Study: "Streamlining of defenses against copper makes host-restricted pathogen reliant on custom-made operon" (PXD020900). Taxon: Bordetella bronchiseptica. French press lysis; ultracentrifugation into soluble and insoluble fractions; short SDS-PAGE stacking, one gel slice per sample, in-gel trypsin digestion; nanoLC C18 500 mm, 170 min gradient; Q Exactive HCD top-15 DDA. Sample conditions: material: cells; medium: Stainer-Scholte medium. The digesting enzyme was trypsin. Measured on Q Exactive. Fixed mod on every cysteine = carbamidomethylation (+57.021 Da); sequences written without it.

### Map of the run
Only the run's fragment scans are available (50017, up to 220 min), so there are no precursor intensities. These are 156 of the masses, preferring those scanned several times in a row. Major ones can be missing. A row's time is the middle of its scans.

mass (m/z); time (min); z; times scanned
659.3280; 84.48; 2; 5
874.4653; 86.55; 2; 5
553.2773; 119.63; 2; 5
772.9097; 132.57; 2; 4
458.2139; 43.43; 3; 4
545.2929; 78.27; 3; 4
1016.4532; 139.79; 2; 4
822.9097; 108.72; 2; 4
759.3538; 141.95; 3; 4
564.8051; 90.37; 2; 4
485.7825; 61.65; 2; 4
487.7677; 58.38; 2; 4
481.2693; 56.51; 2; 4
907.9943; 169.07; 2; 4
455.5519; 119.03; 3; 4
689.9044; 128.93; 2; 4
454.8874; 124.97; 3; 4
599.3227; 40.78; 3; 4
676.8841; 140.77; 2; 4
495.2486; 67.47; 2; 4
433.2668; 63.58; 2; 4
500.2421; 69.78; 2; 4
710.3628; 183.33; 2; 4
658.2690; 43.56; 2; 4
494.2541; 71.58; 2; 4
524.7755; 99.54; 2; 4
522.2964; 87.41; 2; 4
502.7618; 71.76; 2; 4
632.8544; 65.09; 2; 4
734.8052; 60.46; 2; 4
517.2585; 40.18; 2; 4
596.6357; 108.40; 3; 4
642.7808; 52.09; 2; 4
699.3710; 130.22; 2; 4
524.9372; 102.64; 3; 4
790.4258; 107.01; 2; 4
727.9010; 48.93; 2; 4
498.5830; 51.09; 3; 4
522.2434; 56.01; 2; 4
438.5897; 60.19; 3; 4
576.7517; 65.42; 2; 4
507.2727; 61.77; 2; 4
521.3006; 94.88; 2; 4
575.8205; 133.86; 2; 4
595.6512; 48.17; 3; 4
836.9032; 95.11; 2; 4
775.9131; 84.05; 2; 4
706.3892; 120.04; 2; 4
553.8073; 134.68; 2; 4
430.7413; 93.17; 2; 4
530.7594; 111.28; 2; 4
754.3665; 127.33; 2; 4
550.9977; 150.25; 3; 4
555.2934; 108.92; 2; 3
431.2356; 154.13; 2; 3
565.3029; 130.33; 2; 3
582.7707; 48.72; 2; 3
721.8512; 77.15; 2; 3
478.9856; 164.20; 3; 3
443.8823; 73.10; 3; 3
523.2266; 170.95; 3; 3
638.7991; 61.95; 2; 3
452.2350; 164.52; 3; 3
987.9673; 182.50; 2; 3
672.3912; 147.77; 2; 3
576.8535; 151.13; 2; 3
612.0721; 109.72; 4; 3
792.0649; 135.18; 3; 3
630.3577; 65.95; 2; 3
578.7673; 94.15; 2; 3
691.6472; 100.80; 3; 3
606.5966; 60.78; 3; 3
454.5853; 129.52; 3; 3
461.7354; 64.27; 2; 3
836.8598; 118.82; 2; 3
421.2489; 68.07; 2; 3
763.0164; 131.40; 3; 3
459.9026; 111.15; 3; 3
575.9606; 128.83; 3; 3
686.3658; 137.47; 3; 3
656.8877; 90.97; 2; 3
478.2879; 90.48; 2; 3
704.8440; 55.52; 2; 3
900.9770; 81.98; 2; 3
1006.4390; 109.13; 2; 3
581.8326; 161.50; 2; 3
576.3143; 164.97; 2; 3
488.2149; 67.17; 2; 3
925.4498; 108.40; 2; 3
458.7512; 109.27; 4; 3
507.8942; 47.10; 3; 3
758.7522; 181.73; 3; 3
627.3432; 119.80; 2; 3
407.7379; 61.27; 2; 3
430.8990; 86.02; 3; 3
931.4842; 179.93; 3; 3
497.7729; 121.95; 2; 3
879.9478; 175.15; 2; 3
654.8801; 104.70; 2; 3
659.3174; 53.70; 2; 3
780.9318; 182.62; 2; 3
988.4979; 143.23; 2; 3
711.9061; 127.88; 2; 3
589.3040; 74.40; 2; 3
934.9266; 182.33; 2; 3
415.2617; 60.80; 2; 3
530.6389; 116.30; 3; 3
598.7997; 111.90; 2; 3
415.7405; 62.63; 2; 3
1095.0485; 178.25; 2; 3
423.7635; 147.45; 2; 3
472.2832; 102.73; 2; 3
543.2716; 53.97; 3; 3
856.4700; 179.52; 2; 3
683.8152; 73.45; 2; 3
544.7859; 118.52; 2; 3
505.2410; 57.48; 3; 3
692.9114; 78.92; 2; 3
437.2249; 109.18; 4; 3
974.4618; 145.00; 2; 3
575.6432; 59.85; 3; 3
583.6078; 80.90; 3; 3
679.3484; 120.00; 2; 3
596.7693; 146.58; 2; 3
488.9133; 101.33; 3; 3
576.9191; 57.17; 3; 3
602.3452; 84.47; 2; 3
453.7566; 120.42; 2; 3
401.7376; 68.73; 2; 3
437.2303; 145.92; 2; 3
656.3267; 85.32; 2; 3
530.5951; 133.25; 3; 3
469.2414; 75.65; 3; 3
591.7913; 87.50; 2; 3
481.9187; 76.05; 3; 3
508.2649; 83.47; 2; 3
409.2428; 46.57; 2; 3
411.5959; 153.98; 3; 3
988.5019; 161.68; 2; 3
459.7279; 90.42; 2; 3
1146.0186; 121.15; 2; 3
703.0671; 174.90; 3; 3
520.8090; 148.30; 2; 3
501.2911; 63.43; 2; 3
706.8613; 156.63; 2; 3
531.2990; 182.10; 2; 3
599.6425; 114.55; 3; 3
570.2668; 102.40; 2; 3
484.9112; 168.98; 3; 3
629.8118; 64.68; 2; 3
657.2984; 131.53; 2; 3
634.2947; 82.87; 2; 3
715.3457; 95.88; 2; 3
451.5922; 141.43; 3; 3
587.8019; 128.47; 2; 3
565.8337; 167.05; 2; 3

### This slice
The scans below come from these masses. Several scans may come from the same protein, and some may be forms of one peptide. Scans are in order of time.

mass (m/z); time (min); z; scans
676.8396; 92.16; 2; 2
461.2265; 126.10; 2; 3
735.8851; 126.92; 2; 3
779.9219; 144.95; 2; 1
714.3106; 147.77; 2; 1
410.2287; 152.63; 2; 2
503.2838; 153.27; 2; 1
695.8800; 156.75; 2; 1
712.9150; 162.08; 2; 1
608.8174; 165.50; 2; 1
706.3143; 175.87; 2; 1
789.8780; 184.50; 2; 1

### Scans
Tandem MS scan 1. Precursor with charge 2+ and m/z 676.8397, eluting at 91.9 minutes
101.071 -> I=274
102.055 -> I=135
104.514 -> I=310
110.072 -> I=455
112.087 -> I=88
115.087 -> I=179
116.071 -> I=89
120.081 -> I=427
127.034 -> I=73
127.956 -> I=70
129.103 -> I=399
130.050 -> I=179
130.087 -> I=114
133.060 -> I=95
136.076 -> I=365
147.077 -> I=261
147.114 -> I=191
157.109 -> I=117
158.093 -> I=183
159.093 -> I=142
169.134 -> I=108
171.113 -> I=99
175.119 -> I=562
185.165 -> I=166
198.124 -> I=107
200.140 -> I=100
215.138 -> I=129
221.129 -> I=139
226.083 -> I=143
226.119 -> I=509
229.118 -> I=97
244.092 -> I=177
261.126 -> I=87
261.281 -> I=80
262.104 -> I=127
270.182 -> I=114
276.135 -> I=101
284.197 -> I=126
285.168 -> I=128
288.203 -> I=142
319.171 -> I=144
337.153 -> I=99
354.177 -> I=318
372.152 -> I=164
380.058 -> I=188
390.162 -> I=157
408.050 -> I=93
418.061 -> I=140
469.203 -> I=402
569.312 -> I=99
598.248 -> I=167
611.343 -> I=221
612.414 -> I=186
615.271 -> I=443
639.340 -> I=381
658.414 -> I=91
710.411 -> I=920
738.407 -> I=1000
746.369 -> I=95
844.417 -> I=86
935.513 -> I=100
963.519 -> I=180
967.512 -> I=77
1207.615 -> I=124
Peak annotations:
147.077: y1
262.104: y2
390.162: y3
615.271: y5
285.168: b2
639.340: b5
738.407: b6
963.519: b8
130.050: y1-NH3
244.092: y2-H2O
372.152: y3-H2O
598.248: y5-NH3
611.343: a5
710.411: a6
354.177: int(PQQ)
469.203: int(PQQD)
101.071: immonium Q
112.087: immonium R-NH3
159.093: immonium W
Assignment: RQPAWVPQQDQ
Probability correct: 99%
Source protein: Enoyl-CoA hydratase/isomerase family protein (L490_2857, A0ABR4RBQ0)

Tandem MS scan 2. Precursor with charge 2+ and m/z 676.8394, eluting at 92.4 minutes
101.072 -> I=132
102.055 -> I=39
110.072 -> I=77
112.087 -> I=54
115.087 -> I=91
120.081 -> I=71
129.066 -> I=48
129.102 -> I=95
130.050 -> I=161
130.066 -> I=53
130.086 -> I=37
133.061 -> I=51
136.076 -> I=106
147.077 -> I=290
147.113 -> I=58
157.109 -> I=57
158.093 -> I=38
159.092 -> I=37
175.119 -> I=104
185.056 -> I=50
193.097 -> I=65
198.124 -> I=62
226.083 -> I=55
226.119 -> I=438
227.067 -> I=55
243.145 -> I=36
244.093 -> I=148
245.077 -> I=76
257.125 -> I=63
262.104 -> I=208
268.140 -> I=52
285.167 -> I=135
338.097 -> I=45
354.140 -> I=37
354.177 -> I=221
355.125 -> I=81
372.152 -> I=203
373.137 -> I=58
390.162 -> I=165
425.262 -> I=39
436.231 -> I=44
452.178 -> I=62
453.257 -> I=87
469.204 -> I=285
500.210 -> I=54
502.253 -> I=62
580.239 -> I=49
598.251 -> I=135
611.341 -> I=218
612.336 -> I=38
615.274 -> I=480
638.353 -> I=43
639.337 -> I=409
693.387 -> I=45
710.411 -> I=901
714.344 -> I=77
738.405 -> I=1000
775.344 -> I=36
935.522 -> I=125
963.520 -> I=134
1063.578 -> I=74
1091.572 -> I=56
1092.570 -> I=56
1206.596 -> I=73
Same precursor as scan 1. Shared peaks include that scan's b2, b5, b6, b8, y1, y2, y3 and y5.
Peak annotations:
147.077: y1
262.104: y2
390.162: y3
615.274: y5
714.344: y6
285.167: b2
453.257: b4
639.337: b5
738.405: b6
963.520: b8
1091.572: b9
1206.596: b10
129.066: y1-H2O
130.050: y1-NH3
244.093: y2-H2O
245.077: y2-NH3
372.152: y3-H2O
373.137: y3-NH3
500.210: y4-H2O
598.251: y5-NH3
268.140: b2-NH3
436.231: b4-NH3
425.262: a4
611.341: a5
710.411: a6
935.522: a8
1063.578: a9
198.124: int(QP-CO)
226.119: int(QP)
257.125: int(QQ)
354.177: int(PQQ)
469.204: int(PQQD)
101.072: immonium Q
112.087: immonium R-NH3
159.092: immonium W
1092.570: b9 13C
Assignment: RQPAWVPQQDQ
Probability correct: 99%
Source protein: Enoyl-CoA hydratase/isomerase family protein (L490_2857, A0ABR4RBQ0)

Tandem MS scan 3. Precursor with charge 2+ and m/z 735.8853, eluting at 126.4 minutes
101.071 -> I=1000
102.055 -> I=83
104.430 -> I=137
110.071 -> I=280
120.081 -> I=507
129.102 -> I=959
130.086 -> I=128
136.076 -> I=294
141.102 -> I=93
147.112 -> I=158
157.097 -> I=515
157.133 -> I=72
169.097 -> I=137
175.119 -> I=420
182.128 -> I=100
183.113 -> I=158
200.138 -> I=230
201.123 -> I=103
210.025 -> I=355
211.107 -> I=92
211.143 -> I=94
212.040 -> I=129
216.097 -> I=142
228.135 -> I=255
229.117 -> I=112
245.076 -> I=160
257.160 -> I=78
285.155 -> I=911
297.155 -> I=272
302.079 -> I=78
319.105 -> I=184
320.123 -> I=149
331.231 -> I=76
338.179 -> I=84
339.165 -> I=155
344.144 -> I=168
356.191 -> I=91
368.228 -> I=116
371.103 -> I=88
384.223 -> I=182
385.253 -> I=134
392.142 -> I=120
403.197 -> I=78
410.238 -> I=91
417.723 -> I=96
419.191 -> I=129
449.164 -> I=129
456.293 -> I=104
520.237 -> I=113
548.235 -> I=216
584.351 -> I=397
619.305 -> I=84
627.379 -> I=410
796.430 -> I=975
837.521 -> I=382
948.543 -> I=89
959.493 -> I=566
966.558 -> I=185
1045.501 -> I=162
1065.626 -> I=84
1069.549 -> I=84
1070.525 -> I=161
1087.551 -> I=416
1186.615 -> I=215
Peak annotations:
175.119: y1
385.253: y3
456.293: y4
584.351: y5
796.430: y7
959.493: y8
1087.551: y9
1186.615: y10
157.097: b2
285.155: b3
384.223: b4
368.228: y3-NH3
1069.549: y9-H2O
1070.525: y9-NH3
129.102: a2
257.160: a3
141.102: int(AP-CO)
169.097: int(AP)
200.138: int(VQ-CO)
211.143: int(PL)
228.135: int(VQ)
297.155: int(QAP)
356.191: int(QVQ)
410.238: int(QAPL)
101.071: immonium Q
136.076: immonium Y
Assignment: GVQVQYPDQAPLR
Probability correct: 99%
Source protein: ABC transporter, substrate-binding protein, family 7 (L490_1519, A0ABR4RAT5)
Further peaks fit a co-eluting peptide: NGM(+15.99)SVEPLPAQLAK [z=2] - y1 147.112, b3 319.105, y3 331.231, y6 627.379, y8 837.521, y9 966.558, y10 1065.626

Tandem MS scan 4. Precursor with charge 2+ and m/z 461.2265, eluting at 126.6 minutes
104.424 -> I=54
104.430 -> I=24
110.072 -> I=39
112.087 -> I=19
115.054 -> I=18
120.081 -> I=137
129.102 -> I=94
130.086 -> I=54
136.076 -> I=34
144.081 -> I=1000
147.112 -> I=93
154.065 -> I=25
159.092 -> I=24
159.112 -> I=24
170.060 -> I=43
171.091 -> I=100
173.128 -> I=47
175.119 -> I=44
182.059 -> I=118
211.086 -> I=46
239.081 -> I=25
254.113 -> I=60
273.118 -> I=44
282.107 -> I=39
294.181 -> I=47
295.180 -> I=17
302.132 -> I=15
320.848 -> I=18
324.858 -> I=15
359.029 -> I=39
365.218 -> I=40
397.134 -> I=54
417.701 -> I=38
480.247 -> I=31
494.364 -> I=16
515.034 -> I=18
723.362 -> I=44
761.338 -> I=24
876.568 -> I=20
Peak annotations: none made
Assignment: none found

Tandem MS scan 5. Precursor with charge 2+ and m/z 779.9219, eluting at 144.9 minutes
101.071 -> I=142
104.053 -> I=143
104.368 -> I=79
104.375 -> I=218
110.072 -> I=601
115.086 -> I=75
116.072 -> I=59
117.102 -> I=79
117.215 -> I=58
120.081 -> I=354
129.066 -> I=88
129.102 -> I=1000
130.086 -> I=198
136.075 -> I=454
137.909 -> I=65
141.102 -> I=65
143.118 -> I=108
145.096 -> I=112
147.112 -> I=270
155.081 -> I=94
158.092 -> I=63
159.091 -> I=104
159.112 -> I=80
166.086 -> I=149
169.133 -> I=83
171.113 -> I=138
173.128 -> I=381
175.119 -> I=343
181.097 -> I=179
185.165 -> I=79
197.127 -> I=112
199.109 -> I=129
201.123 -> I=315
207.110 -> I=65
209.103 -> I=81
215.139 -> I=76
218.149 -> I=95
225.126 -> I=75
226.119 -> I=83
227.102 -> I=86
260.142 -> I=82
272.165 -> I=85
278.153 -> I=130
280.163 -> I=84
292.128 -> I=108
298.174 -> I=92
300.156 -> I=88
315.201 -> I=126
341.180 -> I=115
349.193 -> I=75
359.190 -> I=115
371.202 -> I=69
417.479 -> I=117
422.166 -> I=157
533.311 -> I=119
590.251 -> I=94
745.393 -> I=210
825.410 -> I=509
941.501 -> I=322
Peak annotations:
147.112: y1
278.153: y2
349.193: y3
533.311: y5
745.393: y7
941.501: y9
201.123: b2
272.165: b3
359.190: b4
129.102: y1-H2O
130.086: y1-NH3
260.142: y2-H2O
341.180: b4-H2O
173.128: a2
300.156: int(DLA)
104.053: immonium M
Assignment: SLASMKPVPDLAAMK
Probability correct: 99%
Source protein: ABC transporter, substrate-binding protein, family 7 (L490_1519, A0ABR4RAT5)

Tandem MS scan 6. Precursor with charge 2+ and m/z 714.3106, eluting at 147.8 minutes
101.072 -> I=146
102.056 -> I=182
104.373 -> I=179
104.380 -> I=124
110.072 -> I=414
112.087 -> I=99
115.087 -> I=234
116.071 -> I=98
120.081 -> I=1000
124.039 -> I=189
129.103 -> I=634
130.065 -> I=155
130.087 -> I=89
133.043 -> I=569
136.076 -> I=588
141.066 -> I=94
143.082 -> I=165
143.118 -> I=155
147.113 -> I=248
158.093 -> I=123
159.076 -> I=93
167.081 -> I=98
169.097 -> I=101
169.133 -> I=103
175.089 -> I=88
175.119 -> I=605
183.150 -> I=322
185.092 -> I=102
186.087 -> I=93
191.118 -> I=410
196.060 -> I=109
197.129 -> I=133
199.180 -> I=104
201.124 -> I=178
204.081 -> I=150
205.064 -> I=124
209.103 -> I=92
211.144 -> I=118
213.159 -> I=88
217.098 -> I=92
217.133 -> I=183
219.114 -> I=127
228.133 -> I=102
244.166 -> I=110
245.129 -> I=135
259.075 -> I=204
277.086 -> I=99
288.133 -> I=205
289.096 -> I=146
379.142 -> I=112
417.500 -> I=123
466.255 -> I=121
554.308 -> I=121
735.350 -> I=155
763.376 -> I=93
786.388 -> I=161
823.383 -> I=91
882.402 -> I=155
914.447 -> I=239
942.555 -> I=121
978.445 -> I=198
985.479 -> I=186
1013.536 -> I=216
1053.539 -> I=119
Peak annotations:
175.119: y1
735.350: y5
978.445: y8
219.114: b2
379.142: b3
158.093: y1-NH3
786.388: y6-CH4SO
914.447: y8-CH4SO
985.479: y9-CH4SO
191.118: a2
289.096: int(CAG)
112.087: immonium R-NH3
120.081: immonium F
133.043: immonium C(cam)
Assignment: AFCAGADLNWM(+15.99)R
Probability correct: 90%
Source protein: Enoyl-CoA hydratase/isomerase family protein (L490_2857, A0ABR4RBQ0)

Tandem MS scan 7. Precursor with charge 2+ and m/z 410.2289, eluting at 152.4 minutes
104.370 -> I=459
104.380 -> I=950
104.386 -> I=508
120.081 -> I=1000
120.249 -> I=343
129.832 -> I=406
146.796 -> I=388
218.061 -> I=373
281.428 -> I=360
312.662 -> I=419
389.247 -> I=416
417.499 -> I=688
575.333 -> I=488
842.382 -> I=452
Peak annotations:
575.333: y6
Assignment: MLGKSAGR
Probability correct: 60%
Source protein: Tripartite tricarboxylate transporter family receptor (L490_2949, A0ABR4RB72), if the peptide is right

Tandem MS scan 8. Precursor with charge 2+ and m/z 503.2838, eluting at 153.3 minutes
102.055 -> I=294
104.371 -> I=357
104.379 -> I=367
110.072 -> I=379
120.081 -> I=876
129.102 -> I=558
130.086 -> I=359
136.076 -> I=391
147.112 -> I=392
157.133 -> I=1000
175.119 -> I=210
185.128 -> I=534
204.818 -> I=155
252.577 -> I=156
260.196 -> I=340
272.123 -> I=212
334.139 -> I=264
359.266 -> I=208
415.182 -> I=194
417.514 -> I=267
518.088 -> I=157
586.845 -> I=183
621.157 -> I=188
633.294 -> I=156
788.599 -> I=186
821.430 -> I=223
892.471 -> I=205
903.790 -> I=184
Peak annotations:
147.112: y1
260.196: y2
359.266: y3
821.430: y7
892.471: y8
185.128: b2
129.102: y1-H2O
130.086: y1-NH3
157.133: a2
272.123: int(AEA)
334.139: int(AFD)
102.055: immonium E
120.081: immonium F
Assignment: LAEAFDVLK
Probability correct: 99%
Source protein: ABC transporter, substrate-binding protein, family 7 (L490_1519, A0ABR4RAT5)

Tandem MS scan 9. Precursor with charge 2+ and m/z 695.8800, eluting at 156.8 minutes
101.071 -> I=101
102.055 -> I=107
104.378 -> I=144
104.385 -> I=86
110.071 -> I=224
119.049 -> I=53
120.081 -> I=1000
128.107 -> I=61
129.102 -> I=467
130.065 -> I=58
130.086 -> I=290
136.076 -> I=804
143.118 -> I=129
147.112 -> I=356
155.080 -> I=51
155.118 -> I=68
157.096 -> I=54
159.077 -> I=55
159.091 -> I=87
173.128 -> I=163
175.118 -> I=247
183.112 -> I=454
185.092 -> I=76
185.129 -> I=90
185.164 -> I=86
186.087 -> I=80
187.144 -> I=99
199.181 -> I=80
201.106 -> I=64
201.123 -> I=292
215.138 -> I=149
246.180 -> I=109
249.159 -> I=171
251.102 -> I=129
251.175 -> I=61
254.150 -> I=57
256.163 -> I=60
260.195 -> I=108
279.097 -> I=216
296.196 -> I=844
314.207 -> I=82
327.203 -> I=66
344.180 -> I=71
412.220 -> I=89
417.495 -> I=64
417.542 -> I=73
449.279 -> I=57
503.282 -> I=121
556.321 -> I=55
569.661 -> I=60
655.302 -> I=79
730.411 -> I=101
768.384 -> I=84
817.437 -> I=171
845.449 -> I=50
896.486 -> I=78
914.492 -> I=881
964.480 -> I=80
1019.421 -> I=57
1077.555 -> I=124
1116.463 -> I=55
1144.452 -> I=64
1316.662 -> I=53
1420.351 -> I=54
Peak annotations:
147.112: y1
260.195: y2
503.282: y5
730.411: y8
817.437: y9
914.492: y10
1077.555: y11
201.123: b2
314.207: b3
129.102: y1-H2O
130.086: y1-NH3
896.486: y10-H2O
183.112: b2-H2O
296.196: b3-H2O
173.128: a2
157.096: int(PS-CO)
185.092: int(PS)
187.144: int(TL-CO)
215.138: int(TL)
412.220: int(PSGGL)
102.055: immonium E
136.076: immonium Y
Assignment: VTLYPSGGLGGELK
Probability correct: 99%
Source protein: ABC transporter, substrate-binding protein, family 7 (L490_1519, A0ABR4RAT5)

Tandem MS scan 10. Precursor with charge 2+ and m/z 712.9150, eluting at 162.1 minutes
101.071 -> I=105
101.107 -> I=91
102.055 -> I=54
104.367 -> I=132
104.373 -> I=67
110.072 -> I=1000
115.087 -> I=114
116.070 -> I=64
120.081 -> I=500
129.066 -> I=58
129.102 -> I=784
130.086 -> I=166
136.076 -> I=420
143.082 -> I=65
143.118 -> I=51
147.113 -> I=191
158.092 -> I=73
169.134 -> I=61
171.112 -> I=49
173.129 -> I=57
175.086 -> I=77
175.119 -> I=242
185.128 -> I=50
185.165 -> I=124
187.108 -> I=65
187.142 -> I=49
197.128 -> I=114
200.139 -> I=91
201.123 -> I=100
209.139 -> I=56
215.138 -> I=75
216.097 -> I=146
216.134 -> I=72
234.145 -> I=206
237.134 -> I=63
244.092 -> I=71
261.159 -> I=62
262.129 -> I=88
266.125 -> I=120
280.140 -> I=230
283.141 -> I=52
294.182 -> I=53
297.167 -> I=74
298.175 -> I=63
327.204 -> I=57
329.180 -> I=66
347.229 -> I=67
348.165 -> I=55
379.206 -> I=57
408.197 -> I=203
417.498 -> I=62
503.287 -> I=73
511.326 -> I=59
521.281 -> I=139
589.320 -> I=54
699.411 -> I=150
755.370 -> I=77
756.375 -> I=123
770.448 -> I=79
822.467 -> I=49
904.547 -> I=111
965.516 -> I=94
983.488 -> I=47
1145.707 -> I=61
Peak annotations:
147.113: y1
234.145: y2
347.229: y3
904.547: y8
1145.707: y10
143.082: b2
280.140: b3
408.197: b4
521.281: b5
965.516: b9
129.102: y1-H2O
130.086: y1-NH3
216.134: y2-H2O
262.129: b3-H2O
115.087: a2
173.129: int(SL-CO)
201.123: int(SL)
261.159: int(LF)
266.125: int(HQ)
298.175: int(LPS)
379.206: int(HQL)
101.071: immonium Q
101.107: immonium K
110.072: immonium H
120.081: immonium F
Assignment: AAHQLPSLFIISK
Probability correct: 99%
Source protein: ABC transporter, substrate-binding protein, family 7 (L490_1519, A0ABR4RAT5)

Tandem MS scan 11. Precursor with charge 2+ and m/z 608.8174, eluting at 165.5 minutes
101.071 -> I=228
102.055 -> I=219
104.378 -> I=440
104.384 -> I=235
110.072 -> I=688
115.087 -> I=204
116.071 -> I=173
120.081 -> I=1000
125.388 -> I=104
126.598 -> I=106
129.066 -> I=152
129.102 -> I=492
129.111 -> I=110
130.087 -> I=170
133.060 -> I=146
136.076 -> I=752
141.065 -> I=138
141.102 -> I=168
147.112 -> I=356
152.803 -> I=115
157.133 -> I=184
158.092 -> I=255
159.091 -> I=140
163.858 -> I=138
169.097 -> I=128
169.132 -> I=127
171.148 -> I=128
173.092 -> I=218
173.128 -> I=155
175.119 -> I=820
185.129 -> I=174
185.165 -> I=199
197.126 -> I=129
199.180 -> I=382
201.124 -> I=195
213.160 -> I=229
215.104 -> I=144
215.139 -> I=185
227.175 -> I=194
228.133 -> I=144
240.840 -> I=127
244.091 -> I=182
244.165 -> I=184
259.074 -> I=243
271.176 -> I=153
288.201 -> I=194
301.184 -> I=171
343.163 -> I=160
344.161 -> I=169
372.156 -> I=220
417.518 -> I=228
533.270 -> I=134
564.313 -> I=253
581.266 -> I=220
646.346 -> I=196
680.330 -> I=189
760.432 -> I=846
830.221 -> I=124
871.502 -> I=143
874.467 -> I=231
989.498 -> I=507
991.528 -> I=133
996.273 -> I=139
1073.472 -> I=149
Peak annotations:
175.119: y1
288.201: y2
564.313: y4
760.432: y6
874.467: y7
989.498: y8
129.066: b2
228.133: b3
343.163: b4
158.092: y1-NH3
271.176: y2-NH3
646.346: y5-NH3
101.071: a2
102.055: immonium E
120.081: immonium F
Assignment: AGVDNPVEFLR
Probability correct: 99%
Source protein: Agmatinase (L490_1191, A0ABR4R9S0)

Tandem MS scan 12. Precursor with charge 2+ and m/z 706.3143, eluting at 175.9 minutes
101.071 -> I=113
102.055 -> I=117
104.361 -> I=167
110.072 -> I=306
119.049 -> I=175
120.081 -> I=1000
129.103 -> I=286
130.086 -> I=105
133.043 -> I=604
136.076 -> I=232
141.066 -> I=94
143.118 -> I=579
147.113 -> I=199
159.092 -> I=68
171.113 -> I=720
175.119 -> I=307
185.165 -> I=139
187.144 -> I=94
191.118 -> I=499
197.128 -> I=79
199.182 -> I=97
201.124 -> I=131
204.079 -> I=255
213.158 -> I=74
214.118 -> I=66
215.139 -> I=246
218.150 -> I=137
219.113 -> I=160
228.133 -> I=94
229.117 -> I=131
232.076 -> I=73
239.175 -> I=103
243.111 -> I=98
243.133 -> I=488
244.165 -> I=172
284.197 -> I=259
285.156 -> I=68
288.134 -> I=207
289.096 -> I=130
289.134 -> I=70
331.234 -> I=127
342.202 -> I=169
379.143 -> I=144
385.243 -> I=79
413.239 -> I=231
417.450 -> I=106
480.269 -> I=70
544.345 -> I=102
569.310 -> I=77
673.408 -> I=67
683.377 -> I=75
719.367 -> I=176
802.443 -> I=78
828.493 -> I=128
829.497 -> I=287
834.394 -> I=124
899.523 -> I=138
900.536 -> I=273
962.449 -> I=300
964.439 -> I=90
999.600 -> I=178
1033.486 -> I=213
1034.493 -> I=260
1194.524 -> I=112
Compared with scan 6, the neutral mass is about 15.99 Da lighter. Shared peaks include that scan's b2, b3 and y1. Shifted by that mass: scan 6's y5 to 719.367, y8 to 962.449.
Peak annotations:
175.119: y1
719.367: y5
834.394: y6
962.449: y8
1033.486: y9
219.113: b2
379.143: b3
289.134: y2-NH3
191.118: a2
289.096: int(CAG)
120.081: immonium F
133.043: immonium C(cam)
159.092: immonium W
1034.493: y9 13C
Assignment: AFCAGADLNWMR
Probability correct: 99%
Source protein: Enoyl-CoA hydratase/isomerase family protein (L490_2857, A0ABR4RBQ0)

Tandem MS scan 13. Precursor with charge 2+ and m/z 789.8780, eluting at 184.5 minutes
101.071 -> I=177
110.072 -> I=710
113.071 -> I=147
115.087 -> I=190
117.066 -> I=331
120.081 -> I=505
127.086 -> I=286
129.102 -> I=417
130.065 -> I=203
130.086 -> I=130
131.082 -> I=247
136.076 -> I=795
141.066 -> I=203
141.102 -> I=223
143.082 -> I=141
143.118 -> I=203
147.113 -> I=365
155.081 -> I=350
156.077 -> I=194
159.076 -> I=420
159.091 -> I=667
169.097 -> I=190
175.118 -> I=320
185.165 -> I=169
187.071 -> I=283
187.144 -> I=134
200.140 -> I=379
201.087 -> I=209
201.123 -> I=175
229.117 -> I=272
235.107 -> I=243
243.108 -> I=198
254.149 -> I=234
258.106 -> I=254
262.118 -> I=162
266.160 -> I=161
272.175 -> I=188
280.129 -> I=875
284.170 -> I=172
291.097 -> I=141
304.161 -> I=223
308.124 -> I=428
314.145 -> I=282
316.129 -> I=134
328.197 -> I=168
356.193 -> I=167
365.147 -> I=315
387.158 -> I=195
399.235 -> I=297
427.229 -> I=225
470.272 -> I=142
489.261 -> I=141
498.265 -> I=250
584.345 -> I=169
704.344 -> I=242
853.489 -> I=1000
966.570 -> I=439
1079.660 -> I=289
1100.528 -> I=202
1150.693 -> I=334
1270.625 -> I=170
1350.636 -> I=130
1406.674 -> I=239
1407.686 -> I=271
Peak annotations: none made
Assignment: unknown

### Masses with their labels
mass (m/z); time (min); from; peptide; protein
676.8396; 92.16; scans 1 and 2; RQPAWVPQQDQ; Enoyl-CoA hydratase/isomerase family protein (A0ABR4RBQ0)
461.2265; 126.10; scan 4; unknown; -
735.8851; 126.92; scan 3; GVQVQYPDQAPLR; ABC transporter, substrate-binding protein, family 7 (A0ABR4RAT5)
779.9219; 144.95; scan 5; SLASMKPVPDLAAMK; ABC transporter, substrate-binding protein, family 7 (A0ABR4RAT5)
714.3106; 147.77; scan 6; AFCAGADLNWM(+15.99)R; Enoyl-CoA hydratase/isomerase family protein (A0ABR4RBQ0)
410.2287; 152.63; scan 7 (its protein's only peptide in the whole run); MLGKSAGR (uncertain); Tripartite tricarboxylate transporter family receptor (A0ABR4RB72), if the peptide is right (rests on one peptide)
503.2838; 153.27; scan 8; LAEAFDVLK; ABC transporter, substrate-binding protein, family 7 (A0ABR4RAT5)
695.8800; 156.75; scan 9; VTLYPSGGLGGELK; ABC transporter, substrate-binding protein, family 7 (A0ABR4RAT5)
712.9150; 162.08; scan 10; AAHQLPSLFIISK; ABC transporter, substrate-binding protein, family 7 (A0ABR4RAT5)
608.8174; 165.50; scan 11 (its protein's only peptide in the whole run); AGVDNPVEFLR; Agmatinase (A0ABR4R9S0) (rests on one peptide)
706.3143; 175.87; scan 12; AFCAGADLNWMR; Enoyl-CoA hydratase/isomerase family protein (A0ABR4RBQ0)
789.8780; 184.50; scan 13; unknown; -

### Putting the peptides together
- Scans 1, 2, 6 and 12: 2 peptides of Enoyl-CoA hydratase/isomerase family protein (L490_2857, A0ABR4RBQ0). These scans cover residues 59-70 and 254-264 of its 264 residues.
- Scans 3, 5, 8, 9 and 10: 5 peptides of ABC transporter, substrate-binding protein, family 7 (L490_1519, A0ABR4RAT5). These scans cover residues 60-73, 148-162, 228-240, 273-281 and 284-296 of its 327 residues.